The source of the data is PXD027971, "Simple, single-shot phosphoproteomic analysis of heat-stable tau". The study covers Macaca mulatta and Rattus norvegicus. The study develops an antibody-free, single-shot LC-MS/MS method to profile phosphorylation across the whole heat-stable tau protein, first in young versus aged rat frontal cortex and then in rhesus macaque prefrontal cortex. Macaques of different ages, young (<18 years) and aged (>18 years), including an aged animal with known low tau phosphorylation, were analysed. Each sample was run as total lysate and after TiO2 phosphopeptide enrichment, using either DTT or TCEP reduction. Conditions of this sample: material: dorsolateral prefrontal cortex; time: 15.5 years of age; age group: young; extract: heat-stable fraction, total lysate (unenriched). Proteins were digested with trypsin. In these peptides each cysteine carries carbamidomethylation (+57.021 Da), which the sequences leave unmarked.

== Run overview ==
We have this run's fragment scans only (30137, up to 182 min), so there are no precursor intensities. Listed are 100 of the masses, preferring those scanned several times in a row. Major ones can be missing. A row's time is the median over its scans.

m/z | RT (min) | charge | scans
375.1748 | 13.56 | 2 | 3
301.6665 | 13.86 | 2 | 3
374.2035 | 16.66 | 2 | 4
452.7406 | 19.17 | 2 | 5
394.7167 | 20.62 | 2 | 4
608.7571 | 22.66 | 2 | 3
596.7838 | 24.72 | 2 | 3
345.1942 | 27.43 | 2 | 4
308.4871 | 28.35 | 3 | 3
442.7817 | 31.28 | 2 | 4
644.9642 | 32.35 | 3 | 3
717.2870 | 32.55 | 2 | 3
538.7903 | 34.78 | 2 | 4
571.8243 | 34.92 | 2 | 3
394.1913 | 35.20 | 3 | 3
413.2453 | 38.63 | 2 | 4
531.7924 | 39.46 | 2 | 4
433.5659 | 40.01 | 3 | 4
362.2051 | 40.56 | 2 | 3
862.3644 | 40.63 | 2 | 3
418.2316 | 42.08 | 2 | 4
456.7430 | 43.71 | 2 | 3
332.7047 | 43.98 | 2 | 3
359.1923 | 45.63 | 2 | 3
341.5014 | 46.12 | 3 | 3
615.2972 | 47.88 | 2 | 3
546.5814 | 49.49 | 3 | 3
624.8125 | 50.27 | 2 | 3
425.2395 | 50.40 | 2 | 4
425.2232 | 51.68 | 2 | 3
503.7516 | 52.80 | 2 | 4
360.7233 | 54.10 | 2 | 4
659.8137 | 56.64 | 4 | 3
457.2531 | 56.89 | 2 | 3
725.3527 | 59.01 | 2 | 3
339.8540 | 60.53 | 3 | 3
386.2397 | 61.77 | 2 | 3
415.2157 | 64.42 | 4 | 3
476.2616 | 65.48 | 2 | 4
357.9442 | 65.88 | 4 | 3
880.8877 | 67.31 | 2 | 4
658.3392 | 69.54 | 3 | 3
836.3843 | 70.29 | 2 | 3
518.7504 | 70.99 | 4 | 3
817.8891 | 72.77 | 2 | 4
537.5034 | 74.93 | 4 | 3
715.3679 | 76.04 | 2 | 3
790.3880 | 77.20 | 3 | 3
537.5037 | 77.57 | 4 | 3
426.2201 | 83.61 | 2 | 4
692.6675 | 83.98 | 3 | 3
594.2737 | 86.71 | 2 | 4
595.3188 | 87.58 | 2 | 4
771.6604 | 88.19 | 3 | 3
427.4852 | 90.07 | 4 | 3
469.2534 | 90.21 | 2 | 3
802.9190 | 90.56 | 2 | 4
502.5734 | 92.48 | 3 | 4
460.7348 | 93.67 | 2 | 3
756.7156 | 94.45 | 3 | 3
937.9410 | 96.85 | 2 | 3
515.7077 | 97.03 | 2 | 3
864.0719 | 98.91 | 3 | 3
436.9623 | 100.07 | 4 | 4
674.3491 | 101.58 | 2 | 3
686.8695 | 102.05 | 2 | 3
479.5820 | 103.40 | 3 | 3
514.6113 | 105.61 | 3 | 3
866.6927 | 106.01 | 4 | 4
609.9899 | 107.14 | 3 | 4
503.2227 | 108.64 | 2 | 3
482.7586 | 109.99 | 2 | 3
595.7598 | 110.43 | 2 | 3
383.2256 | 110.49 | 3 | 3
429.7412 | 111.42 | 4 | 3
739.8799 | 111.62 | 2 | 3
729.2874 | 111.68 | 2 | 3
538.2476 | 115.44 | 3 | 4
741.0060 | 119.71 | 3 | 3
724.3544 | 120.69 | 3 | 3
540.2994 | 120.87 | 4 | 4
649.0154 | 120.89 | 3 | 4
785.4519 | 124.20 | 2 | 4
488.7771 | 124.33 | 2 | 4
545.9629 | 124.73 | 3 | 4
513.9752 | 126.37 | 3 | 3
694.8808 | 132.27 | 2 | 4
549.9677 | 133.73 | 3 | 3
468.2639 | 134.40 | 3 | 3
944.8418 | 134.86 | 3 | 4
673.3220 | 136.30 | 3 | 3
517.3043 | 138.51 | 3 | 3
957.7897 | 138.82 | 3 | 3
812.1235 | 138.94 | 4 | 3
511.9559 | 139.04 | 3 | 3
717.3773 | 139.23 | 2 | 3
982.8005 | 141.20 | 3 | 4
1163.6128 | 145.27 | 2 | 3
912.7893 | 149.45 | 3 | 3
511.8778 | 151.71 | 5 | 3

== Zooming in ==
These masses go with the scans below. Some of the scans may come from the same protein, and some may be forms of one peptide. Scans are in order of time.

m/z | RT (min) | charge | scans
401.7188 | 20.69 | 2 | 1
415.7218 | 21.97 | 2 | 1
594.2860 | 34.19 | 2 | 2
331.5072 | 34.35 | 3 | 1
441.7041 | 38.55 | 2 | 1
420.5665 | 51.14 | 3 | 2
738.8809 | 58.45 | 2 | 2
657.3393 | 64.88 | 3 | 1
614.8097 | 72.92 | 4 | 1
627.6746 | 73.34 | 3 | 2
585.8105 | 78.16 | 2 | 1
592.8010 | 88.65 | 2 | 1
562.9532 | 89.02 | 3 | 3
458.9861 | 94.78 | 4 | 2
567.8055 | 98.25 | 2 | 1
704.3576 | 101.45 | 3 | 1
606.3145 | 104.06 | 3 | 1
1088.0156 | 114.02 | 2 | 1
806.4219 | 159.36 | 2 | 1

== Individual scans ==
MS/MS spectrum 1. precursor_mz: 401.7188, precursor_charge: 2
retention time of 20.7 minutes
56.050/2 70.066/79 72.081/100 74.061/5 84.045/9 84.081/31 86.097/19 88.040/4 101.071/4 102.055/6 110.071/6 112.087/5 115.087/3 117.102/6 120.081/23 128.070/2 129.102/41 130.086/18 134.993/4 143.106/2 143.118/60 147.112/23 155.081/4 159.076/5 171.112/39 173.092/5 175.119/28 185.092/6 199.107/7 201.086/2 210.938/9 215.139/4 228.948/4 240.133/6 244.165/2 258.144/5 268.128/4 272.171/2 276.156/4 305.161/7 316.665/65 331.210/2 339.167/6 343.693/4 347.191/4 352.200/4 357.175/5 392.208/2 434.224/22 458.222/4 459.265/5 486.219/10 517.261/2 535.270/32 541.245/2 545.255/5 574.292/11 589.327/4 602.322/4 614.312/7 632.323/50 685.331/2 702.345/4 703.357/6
Sequence: VAPTSAEK
Conf.: 0.99
Competing matches: none
Labelled peaks: 147.112: y1; 276.156: y2; 347.191: y3; 434.224: y4; 535.270: y5; 632.323: y6; 316.665: y6^2; 703.357: y7; 171.112: b2; 129.102: y1-H2O; 130.086: y1-NH3; 258.144: y2-H2O; 517.261: y5-H2O; 614.312: y6-H2O; 143.118: a2; 159.076: internal SA; 173.092: internal AE-CO; 199.107: internal PT; 201.086: internal AE; 357.175: internal APTS; 486.219: internal PTSAE; 70.066: Imm-P; 72.081: Imm-V; 74.061: Imm-T; 84.045: Imm-E-H2O; 84.081: Imm-K-NH3; 102.055: Imm-E

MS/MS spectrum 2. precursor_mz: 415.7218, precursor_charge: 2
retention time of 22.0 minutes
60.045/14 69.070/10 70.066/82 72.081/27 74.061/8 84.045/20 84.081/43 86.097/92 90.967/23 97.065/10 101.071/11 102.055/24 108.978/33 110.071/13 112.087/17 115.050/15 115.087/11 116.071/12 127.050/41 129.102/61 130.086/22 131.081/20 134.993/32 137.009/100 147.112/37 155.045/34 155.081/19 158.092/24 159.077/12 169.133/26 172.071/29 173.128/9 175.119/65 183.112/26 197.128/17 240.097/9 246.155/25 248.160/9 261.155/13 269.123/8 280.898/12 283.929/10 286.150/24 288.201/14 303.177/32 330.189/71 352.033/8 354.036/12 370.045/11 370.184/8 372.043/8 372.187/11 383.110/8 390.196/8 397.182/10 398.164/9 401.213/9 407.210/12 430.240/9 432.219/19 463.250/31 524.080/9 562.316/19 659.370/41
Sequence: GNPVNTTK
Conf.: 0.99
Competing matches: none
Labelled peaks: 147.112: y1; 248.160: y2; 463.250: y4; 562.316: y5; 659.370: y6; 330.189: y6^2; 172.071: b2; 269.123: b3; 129.102: y1-H2O; 130.086: y1-NH3; 155.045: b2-NH3; 407.210: parent-NH3^2; 70.066: Imm-P; 72.081: Imm-V; 74.061: Imm-T; 84.081: Imm-K-NH3

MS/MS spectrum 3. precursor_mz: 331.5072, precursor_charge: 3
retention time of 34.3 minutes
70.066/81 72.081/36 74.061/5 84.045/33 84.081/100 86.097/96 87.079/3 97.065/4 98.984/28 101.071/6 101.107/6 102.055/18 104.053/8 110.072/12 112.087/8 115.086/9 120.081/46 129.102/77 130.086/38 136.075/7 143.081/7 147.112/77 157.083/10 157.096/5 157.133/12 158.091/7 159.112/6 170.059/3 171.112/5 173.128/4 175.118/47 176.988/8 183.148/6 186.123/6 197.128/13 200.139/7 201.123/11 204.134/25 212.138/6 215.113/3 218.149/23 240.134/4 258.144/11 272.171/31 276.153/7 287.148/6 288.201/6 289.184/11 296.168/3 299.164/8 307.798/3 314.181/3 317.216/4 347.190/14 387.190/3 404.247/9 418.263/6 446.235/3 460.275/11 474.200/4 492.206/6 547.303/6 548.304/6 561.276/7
Sequence: KM(+15.99)ESPSLGK
Conf.: 0.95
Competing matches: none
Labelled peaks: 147.112: y1; 74.061: y1^2; 204.134: y2; 317.216: y3; 159.112: y3^2; 404.247: y4; 492.206: b4; 129.102: y1-H2O; 130.086: y1-NH3; 186.123: y2-H2O; 212.138: b2-CH4SO; 474.200: b4-H2O; 101.107: a1; 240.134: internal SLG-H2O; 258.144: internal SLG; 70.066: Imm-P; 84.045: Imm-E-H2O; 84.081: Imm-K-NH3; 86.097: Imm-L/I; 102.055: Imm-E; 104.053: Imm-M

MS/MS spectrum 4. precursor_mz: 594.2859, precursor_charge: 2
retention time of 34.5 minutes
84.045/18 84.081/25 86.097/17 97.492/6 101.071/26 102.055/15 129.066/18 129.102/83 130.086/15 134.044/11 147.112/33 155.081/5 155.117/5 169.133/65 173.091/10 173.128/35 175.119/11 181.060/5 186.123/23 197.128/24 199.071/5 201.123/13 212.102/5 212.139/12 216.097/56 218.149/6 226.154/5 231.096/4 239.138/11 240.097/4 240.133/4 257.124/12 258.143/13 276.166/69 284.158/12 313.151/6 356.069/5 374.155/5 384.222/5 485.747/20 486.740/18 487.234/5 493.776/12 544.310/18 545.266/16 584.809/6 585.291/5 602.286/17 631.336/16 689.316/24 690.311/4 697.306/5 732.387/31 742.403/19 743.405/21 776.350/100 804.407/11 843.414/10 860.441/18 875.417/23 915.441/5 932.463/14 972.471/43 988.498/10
Sequence: TNPVSSGPGDTR
Conf.: 0.99
Competing matches: none
Labelled peaks: 175.119: y1; 276.166: y2; 545.266: y5; 602.286: y6; 689.316: y7; 776.350: y8; 875.417: y9; 972.471: y10; 486.740: y10^2; 216.097: b2; 313.151: b3; 199.071: b2-NH3; 212.102: internal GPG; 284.158: internal PVS
Another precursor seems to contribute: SLQQTSGPATAK, 2+, precursor 594.82. Ions: 147.112: y1; 201.123: b2; 218.149: y2; 544.310: y6; 631.336: y7; 732.387: y8; 860.441: y9; 988.498: y10

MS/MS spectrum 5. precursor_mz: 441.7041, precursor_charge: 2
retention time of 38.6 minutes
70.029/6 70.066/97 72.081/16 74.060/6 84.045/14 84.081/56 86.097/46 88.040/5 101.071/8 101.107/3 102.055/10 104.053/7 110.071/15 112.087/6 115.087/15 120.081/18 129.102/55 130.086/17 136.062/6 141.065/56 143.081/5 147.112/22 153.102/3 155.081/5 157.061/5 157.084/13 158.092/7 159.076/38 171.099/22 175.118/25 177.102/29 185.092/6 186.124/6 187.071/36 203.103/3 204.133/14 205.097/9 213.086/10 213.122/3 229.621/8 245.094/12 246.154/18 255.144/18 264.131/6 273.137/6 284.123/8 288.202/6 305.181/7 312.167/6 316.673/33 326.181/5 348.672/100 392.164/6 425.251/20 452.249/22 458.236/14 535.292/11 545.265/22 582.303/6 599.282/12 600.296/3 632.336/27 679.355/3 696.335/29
Sequence: ADPM(+15.99)FTGK
Conf.: 0.99
Competing matches: none
Labelled peaks: 147.112: y1; 204.133: y2; 305.181: y3; 452.249: y4; 599.282: y5; 696.335: y6; 348.672: y6^2; 187.071: b2; 284.123: b3; 129.102: y1-H2O; 130.086: y1-NH3; 186.124: y2-H2O; 632.336: y6-CH4SO; 316.673: y6-CH4SO^2; 159.076: a2; 392.164: internal PM(+15.99)F; 70.066: Imm-P; 74.060: Imm-T; 84.081: Imm-K-NH3; 88.040: Imm-D; 101.107: Imm-K; 104.053: Imm-M; 120.081: Imm-F

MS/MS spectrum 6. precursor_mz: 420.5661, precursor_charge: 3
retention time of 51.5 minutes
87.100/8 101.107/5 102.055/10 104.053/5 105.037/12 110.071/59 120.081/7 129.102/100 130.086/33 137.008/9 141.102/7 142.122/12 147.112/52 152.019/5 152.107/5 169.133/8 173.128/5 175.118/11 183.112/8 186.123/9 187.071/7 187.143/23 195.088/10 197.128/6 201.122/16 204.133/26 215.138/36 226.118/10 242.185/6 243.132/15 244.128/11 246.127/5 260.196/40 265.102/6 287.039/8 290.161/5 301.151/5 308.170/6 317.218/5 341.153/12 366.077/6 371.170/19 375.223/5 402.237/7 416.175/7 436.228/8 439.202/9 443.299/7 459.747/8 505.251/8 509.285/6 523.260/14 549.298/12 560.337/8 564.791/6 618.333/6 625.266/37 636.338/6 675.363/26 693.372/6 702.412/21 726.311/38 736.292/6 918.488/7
Sequence: IEVDKN(+0.98)GKDIK
Conf.: 0.50
Competing matches: IEVDKN(+0.98)GKDLK - 0.50
Labelled peaks (top candidate): 147.112: y1; 260.196: y2; 375.223: y3; 560.337: y5; 675.363: y6; 402.237: y7^2; 918.488: y8; 459.747: y8^2; 509.285: y9^2; 243.132: b2; 129.102: y1-H2O; 130.086: y1-NH3; 242.185: y2-H2O; 564.791: y10-H2O^2; 215.138: a2; 301.151: internal KN(+0.98)G; 416.175: internal DKN(+0.98)G; 101.107: Imm-K; 102.055: Imm-E

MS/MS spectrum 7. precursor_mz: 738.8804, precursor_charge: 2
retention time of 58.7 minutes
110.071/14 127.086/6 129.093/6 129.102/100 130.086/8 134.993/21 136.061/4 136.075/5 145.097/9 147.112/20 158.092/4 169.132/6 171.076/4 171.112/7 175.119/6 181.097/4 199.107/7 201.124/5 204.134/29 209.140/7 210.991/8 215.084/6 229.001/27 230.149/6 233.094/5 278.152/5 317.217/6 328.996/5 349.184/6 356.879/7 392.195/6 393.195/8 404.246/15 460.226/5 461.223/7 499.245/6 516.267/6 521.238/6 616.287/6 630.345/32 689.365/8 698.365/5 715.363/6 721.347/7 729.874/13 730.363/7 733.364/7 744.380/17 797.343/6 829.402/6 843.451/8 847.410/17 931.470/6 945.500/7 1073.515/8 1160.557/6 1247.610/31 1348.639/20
Sequence: KTSSETVNPESLGK
Conf.: 0.99
Competing matches: none
Labelled peaks: 147.112: y1; 204.134: y2; 317.217: y3; 404.246: y4; 630.345: y6; 744.380: y7; 843.451: y8; 1247.610: y12; 1348.639: y13; 230.149: b2; 733.364: b7; 847.410: b8; 1073.515: b10; 1160.557: b11; 129.102: y1-H2O; 130.086: y1-NH3; 516.267: y5-NH3; 616.287: b6-H2O; 715.363: b7-H2O; 829.402: b8-H2O; 729.874: parent-H2O^2; 730.363: parent-NH3^2; 171.112: internal LG; 201.124: internal TV

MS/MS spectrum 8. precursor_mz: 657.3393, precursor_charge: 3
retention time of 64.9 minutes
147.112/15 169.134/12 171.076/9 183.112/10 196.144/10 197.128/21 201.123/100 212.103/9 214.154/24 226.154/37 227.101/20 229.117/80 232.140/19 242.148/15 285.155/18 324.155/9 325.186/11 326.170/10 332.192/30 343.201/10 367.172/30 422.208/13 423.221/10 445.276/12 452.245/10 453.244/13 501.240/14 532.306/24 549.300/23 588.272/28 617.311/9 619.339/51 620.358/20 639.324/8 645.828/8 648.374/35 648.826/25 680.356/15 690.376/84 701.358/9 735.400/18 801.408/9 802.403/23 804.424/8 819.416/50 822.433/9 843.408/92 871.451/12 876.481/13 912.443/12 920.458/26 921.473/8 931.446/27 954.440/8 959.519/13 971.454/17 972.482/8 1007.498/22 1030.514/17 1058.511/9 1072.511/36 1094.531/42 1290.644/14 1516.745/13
Sequence: VEPKPEPVSSTEASSLGQK
Conf.: 0.99
Competing matches: none
Labelled peaks: 147.112: y1; 332.192: y3; 445.276: y4; 532.306: y5; 619.339: y6; 690.376: y7; 819.416: y8; 920.458: y9; 1007.498: y10; 1094.531: y11; 1290.644: y13; 645.828: y13^2; 1516.745: y15; 871.451: y17^2; 229.117: b2; 326.170: b3; 680.356: b6; 876.481: b8; 912.443: b18^2; 801.408: y8-H2O; 201.123: a2; 169.134: internal PV-CO; 197.128: internal PV; 226.154: internal PK; 227.101: internal EP; 324.155: internal PEP; 423.221: internal PEPV; 452.245: internal EPKP; 549.300: internal PKPEP; 648.374: internal PKPEPV

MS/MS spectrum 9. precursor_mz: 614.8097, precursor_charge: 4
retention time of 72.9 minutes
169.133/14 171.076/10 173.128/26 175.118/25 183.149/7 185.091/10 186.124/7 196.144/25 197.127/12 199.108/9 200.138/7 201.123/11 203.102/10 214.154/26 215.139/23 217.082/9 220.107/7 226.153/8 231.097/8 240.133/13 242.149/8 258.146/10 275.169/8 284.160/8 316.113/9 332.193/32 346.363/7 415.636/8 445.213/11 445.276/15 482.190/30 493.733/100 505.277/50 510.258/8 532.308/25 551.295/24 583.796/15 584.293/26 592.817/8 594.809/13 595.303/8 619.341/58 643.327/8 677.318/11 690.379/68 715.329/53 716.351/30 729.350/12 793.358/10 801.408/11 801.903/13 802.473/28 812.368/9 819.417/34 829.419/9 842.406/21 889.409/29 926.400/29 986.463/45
Compared with scan 8, this peptide measures about 486.21 Da heavier. The peaks in common include scan 8's y3, y4, y5, y6, y7 and y8. Shifted by that mass: that scan's b2 to 715.329 (b7 here).
Sequence: GSEGRVEPKPEPVSSTEASSLGQK
Conf.: 0.90
Competing matches: none
Labelled peaks: 275.169: y2; 332.193: y3; 445.276: y4; 532.308: y5; 619.341: y6; 690.379: y7; 819.417: y8; 715.329: b7; 583.796: b11^2; 258.146: y2-NH3; 801.408: y8-H2O; 284.160: internal PVS; 510.258: internal PEPVS

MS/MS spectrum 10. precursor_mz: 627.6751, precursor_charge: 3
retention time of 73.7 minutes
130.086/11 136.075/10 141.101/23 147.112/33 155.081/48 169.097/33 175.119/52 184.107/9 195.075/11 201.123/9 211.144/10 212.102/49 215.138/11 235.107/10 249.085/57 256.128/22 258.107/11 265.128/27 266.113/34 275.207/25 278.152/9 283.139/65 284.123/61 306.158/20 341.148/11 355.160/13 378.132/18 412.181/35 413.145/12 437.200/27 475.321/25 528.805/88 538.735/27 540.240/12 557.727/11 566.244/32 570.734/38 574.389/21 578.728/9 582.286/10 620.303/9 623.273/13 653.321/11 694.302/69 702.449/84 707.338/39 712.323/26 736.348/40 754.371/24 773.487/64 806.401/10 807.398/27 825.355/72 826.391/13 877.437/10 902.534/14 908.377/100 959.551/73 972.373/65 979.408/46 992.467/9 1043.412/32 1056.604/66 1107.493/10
Sequence: LPGQEGATAPGEAGAVSLKK
Conf.: 0.99
Competing matches: none
Labelled peaks: 147.112: y1; 275.207: y2; 475.321: y4; 574.389: y5; 702.449: y7; 773.487: y8; 902.534: y9; 959.551: y10; 1056.604: y11; 528.805: y11^2; 211.144: b2; 582.286: b6; 653.321: b7; 754.371: b8; 130.086: y1-NH3; 807.398: b9-H2O; 258.107: internal EGA; 266.113: internal PGE-H2O; 283.139: internal PGQ; 284.123: internal PGE; 355.160: internal APGE; 412.181: internal PGQE; 540.240: internal PGQEGA

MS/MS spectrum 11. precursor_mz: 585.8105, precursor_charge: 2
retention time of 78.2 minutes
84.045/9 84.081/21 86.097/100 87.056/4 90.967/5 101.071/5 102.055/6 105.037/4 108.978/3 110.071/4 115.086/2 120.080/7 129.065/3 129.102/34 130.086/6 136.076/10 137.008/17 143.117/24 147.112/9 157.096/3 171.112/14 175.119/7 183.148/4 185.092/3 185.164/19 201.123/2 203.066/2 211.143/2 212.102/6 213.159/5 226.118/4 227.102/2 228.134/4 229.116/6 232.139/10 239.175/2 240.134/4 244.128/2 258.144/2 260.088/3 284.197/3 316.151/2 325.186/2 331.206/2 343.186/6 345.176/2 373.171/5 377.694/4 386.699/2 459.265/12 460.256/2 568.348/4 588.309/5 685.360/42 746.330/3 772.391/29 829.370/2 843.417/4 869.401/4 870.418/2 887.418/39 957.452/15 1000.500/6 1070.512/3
Sequence: GLIDSPEGAVGR
Conf.: 0.99
Competing matches: none
Labelled peaks: 175.119: y1; 232.139: y2; 331.206: y3; 459.265: y5; 588.309: y6; 685.360: y7; 343.186: y7^2; 772.391: y8; 386.699: y8^2; 887.418: y9; 1000.500: y10; 171.112: b2; 284.197: b3; 377.694: y8-H2O^2; 869.401: y9-H2O; 143.117: a2; 101.071: internal GA-CO; 129.065: internal GA; 129.102: internal VG-CO; 157.096: internal VG; 185.092: internal SP; 201.123: internal ID-CO; 203.066: internal DS; 227.102: internal PE; 228.134: internal GAV; 229.116: internal ID; 316.151: internal IDS; 84.045: Imm-E-H2O; 86.097: Imm-L/I; 102.055: Imm-E

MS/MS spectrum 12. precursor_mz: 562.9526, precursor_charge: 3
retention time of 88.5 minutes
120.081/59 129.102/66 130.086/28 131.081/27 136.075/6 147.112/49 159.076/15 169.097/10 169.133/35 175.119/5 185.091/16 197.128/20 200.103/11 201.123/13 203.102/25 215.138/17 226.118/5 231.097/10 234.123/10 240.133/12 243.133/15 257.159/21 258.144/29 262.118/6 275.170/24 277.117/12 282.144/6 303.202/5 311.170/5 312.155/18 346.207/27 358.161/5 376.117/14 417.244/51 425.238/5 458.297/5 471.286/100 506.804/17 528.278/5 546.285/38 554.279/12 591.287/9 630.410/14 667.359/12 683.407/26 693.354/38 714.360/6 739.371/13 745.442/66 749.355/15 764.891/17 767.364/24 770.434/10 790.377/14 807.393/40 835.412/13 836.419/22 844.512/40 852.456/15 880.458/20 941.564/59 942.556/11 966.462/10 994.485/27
Sequence: ASTSRYTLNFEAAQK
Conf.: 0.99
Competing matches: none
Labelled peaks: 147.112: y1; 275.170: y2; 346.207: y3; 417.244: y4; 546.285: y5; 693.354: y6; 807.393: y7; 714.360: y12^2; 764.891: y13^2; 159.076: b2; 767.364: b7; 994.485: b9; 129.102: y1-H2O; 130.086: y1-NH3; 257.159: y2-H2O; 258.144: y2-NH3; 528.278: y5-H2O; 790.377: y7-NH3; 749.355: b7-H2O; 131.081: a2; 739.371: a7; 197.128: internal TL-H2O; 200.103: internal AQ; 215.138: internal TL; 234.123: internal NF-CO; 262.118: internal NF; 277.117: internal FE; 120.081: Imm-F; 136.075: Imm-Y

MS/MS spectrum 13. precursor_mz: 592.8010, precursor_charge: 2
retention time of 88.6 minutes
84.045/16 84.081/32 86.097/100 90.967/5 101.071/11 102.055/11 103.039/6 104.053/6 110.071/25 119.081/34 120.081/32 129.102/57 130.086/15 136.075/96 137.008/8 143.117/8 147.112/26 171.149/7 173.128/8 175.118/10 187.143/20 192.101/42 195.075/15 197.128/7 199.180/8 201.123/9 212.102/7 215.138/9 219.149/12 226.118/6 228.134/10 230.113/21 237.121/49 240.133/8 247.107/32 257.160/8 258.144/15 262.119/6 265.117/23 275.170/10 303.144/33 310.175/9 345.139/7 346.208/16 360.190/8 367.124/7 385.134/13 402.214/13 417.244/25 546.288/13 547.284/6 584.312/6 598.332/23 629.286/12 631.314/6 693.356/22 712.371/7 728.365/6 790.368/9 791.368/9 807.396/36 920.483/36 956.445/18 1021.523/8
Relative to scan 12, this peptide measures about 502.25 Da lighter. The peaks in common include scan 12's y1, y2, y3, y4, y5, y6 and y7. Moved by the same mass: scan 12's b7 to 265.117 (b2 here).
Sequence: YTLNFEAAQK
Conf.: 0.99
Competing matches: none
Labelled peaks: 147.112: y1; 275.170: y2; 346.208: y3; 417.244: y4; 546.288: y5; 693.356: y6; 807.396: y7; 920.483: y8; 1021.523: y9; 265.117: b2; 129.102: y1-H2O; 130.086: y1-NH3; 257.160: y2-H2O; 258.144: y2-NH3; 790.368: y7-NH3; 247.107: b2-H2O; 360.190: b3-H2O; 237.121: a2; 187.143: internal TL-CO; 197.128: internal TL-H2O; 215.138: internal TL; 228.134: internal LN; 262.119: internal NF; 84.045: Imm-E-H2O; 84.081: Imm-K-NH3; 86.097: Imm-L/I; 101.071: Imm-Q; 102.055: Imm-E; 120.081: Imm-F; 136.075: Imm-Y

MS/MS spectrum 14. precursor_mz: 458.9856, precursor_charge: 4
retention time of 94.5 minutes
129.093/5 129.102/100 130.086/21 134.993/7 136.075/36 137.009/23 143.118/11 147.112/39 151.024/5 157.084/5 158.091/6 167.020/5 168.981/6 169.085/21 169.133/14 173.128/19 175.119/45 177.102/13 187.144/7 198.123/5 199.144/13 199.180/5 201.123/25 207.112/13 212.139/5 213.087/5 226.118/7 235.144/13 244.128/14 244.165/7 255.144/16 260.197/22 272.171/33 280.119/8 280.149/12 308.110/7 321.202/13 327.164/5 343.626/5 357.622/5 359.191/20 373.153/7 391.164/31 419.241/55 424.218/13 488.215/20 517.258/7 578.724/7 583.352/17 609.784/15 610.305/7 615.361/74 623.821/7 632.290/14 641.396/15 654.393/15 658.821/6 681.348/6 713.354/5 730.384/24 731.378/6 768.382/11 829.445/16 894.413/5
Sequence: KM(+15.99)DPVSSDKVDPVFPR
Conf.: 0.99
Competing matches: none
Labelled peaks: 175.119: y1; 272.171: y2; 419.241: y3; 615.361: y5; 730.384: y6; 829.445: y7; 623.821: y11^2; 391.164: b3; 488.215: b4; 609.784: b11^2; 158.091: y1-NH3; 255.144: y2-NH3; 713.354: y6-NH3; 212.139: b2-CH4SO; 327.164: b3-CH4SO; 373.153: b3-H2O; 424.218: b4-CH4SO

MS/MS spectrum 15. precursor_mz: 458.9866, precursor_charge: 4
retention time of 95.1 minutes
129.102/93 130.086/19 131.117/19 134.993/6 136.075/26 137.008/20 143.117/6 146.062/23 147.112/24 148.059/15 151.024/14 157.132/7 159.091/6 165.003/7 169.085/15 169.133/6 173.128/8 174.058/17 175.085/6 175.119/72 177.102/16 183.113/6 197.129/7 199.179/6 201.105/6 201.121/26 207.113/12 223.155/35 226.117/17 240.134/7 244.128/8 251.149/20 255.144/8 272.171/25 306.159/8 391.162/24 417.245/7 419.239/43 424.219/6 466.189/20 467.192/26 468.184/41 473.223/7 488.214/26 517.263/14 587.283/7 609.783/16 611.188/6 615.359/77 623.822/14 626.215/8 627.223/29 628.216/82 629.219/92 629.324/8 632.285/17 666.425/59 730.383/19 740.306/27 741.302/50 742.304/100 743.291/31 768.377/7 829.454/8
Same precursor as scan 14. Shared peaks include scan 14's b11^2, y1, y2, y3, y5, y6, y7 and y11^2.
Sequence: KM(+15.99)DPVSSDKVDPVFPR
Conf.: 0.99
Competing matches: none
Labelled peaks: 175.119: y1; 272.171: y2; 419.239: y3; 615.359: y5; 730.383: y6; 829.454: y7; 623.822: y11^2; 391.162: b3; 488.214: b4; 587.283: b5; 609.783: b11^2; 255.144: y2-NH3; 424.219: b4-CH4SO

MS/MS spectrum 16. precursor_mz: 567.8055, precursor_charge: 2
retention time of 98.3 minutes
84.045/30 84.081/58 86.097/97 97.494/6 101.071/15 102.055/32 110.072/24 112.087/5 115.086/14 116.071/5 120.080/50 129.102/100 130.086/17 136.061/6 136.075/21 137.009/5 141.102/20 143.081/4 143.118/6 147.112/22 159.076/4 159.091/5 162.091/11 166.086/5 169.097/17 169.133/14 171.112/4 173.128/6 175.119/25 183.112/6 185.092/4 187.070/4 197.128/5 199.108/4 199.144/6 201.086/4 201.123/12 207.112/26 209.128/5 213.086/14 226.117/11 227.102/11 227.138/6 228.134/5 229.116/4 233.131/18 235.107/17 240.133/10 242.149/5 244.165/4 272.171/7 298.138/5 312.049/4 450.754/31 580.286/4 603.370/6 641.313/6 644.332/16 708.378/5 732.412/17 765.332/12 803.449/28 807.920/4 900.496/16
Sequence: FSPAEIETIK
Conf.: 0.99
Competing matches: none
Labelled peaks: 147.112: y1; 603.370: y5; 732.412: y6; 803.449: y7; 900.496: y8; 450.754: y8^2; 235.107: b2; 129.102: y1-H2O; 130.086: y1-NH3; 207.112: a2; 298.138: internal PAE; 641.313: internal PAEIET; 84.045: Imm-E-H2O; 84.081: Imm-K-NH3; 86.097: Imm-L/I; 102.055: Imm-E; 120.080: Imm-F

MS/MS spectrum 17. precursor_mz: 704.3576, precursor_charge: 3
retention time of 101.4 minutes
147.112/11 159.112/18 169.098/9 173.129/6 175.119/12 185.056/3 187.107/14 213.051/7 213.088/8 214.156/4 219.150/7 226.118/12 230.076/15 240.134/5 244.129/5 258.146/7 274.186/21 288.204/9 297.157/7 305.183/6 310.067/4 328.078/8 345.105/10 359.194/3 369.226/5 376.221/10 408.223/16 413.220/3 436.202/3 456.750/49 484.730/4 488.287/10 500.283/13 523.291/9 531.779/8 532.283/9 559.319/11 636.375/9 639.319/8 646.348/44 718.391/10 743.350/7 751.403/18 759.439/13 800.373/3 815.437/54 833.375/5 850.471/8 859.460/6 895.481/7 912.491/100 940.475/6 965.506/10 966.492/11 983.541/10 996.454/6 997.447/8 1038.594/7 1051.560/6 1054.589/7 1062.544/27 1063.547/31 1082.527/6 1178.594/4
Sequence: SVATGPM(+15.99)TPQAAAPPAFPEVR
Conf.: 0.99
Competing matches: none
Labelled peaks: 175.119: y1; 274.186: y2; 500.283: y4; 718.391: y6; 815.437: y7; 408.223: y7^2; 912.491: y8; 456.750: y8^2; 983.541: y9; 1054.589: y10; 187.107: b2; 258.146: b3; 359.194: b4; 895.481: y8-NH3; 965.506: y9-H2O; 966.492: y9-NH3; 169.098: b2-H2O; 240.134: b3-H2O; 743.350: b8-H2O; 159.112: a2; 226.118: internal PQ; 297.157: internal PQA; 413.220: internal PPAF; 639.319: internal PPAFPE
Another precursor seems to contribute: DNDPDVDLFAGTK, 2+, precursor 703.82. Ions: 147.112: y1; 230.076: b2; 305.183: y3; 345.105: b3; 376.221: y4; 523.291: y5; 636.375: y6; 751.403: y7; 850.471: y8; 1062.544: y10

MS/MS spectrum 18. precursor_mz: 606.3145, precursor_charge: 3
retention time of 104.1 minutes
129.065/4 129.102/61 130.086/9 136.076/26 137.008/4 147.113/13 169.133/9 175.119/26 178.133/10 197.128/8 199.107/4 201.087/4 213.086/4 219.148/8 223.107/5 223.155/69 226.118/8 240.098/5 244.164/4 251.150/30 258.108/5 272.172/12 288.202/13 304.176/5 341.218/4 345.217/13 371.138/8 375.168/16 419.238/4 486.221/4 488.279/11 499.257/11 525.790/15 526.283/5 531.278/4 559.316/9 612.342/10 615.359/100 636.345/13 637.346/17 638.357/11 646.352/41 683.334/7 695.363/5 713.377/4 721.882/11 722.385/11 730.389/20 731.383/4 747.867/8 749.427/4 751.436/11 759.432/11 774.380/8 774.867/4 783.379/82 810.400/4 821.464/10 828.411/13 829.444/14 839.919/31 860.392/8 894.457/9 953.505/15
Against scan 14, this peptide measures about 15.99 Da lighter. Recurring here: scan 14's y1, y2, y3, y5, y6 and y7. Shifted by that mass: that scan's b3 to 375.168.
Sequence: KMDPVSSDKVDPVFPR
Conf.: 0.99
Competing matches: none
Labelled peaks: 175.119: y1; 272.172: y2; 419.238: y3; 615.359: y5; 730.389: y6; 829.444: y7; 721.882: y13^2; 375.168: b3; 713.377: y13-NH3^2; 486.221: b9-NH3^2; 722.385: y13^2 isotope

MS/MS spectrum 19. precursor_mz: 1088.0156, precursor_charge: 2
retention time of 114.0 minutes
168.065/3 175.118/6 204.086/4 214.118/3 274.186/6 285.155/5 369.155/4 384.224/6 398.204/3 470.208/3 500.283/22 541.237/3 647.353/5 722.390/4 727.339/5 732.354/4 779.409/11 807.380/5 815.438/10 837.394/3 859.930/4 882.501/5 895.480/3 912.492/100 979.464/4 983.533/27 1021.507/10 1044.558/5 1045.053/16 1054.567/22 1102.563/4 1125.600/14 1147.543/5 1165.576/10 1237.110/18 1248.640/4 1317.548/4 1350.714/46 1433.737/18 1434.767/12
Compared with scan 17, this peptide measures about 63.97 Da heavier. The peaks in common include that scan's y1, y2, y4, y7, y8, y9 and y10.
Sequence: SVATGPMT(+79.97)PQAAAPPAFPEVR
Conf.: 0.98
Competing matches: none
Labelled peaks: 175.118: y1; 274.186: y2; 500.283: y4; 647.353: y5; 815.438: y7; 912.492: y8; 983.533: y9; 1054.567: y10; 1125.600: y11; 1350.714: y13; 1433.737: y14-H3PO4; 859.930: y17-H3PO4^2; 398.204: b5-H2O; 727.339: b8-H3PO4; 1165.576: b13-H3PO4; 214.118: internal AAA

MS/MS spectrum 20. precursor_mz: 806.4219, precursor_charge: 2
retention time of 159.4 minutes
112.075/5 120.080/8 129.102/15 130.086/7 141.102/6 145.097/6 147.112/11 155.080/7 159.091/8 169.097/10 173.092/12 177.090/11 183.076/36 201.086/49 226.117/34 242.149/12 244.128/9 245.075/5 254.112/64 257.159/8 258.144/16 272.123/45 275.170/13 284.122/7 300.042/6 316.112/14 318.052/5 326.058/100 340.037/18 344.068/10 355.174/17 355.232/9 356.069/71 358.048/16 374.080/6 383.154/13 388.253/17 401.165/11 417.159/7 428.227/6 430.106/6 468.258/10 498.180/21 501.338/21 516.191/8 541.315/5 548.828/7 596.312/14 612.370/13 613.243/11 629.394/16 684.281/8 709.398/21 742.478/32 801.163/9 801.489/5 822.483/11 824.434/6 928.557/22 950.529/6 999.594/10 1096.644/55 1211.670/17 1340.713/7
Sequence: (+42.01)-GTAEDPAWLQLLQK
Conf.: 0.99
Competing matches: none
Labelled peaks: 147.112: y1; 275.170: y2; 388.253: y3; 501.338: y4; 629.394: y5; 742.478: y6; 928.557: y7; 999.594: y8; 1096.644: y9; 548.828: y9^2; 1211.670: y10; 1340.713: y11; 201.086: b2; 272.123: b3; 401.165: b4; 516.191: b5; 613.243: b6; 684.281: b7; 129.102: y1-H2O; 130.086: y1-NH3; 257.159: y2-H2O; 258.144: y2-NH3; 612.370: y5-NH3; 183.076: b2-H2O; 254.112: b3-H2O; 383.154: b4-H2O; 498.180: b5-H2O; 173.092: a2; 244.128: a3; 141.102: internal PA-CO; 169.097: internal PA; 242.149: internal LQ; 245.075: internal ED; 284.122: internal DPA; 316.112: internal AED; 355.174: internal PAW; 355.232: internal LQL; 417.159: internal TAED; 428.227: internal WLQ; 468.258: internal PAWL; 596.312: internal PAWLQ; 709.398: internal PAWLQL; 159.091: Imm-W

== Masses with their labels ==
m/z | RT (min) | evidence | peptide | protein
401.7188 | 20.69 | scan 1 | VAPTSAEK | GPRIN1
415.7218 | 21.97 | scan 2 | GNPVNTTK | GPRIN1
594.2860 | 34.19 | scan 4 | TNPVSSGPGDTR | GPRIN1
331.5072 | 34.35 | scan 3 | KM(+15.99)ESPSLGK | GPRIN1
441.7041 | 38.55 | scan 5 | ADPM(+15.99)FTGK | GPRIN1
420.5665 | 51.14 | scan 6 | IEVDKN(+0.98)GKDIK (I or L uncertain) | VCAN
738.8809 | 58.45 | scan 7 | KTSSETVNPESLGK | GPRIN1
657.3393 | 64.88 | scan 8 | VEPKPEPVSSTEASSLGQK | GPRIN1
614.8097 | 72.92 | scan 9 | GSEGRVEPKPEPVSSTEASSLGQK | GPRIN1
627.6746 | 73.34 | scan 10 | LPGQEGATAPGEAGAVSLKK | GPRIN1
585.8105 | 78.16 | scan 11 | GLIDSPEGAVGR | DNASE2
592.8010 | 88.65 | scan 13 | YTLNFEAAQK | VCAN
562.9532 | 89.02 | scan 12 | ASTSRYTLNFEAAQK | VCAN
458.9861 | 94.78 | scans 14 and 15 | KM(+15.99)DPVSSDKVDPVFPR | GPRIN1
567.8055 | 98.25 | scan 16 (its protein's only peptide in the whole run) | FSPAEIETIK | IFTAP (rests on one peptide)
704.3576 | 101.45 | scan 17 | SVATGPM(+15.99)TPQAAAPPAFPEVR | GPRIN1
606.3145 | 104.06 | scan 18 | KMDPVSSDKVDPVFPR | GPRIN1
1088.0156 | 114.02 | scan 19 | SVATGPMT(+79.97)PQAAAPPAFPEVR | GPRIN1
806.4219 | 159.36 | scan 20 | (+42.01)-GTAEDPAWLQLLQK | GPRIN1

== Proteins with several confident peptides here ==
- Scans 1, 2, 3, 4, 5, 7, 8, 9, 10, 14, 15, 17, 18, 19 and 20: 12 peptides of G protein regulated inducer of neurite outgrowth 1 (GPRIN1, F6Z5B6). These scans cover residues 2-15, 126-133, 189-204, 222-229, 421-446, 562-569, 590-609, 651-659, 693-716 and 824-844 of its 962 residues.
- Scans 6, 12 and 13: 3 peptides of Versican core protein (VCAN, A0A5F7ZS71). These scans cover residues 69-79 and 156-170 of its 3397 residues.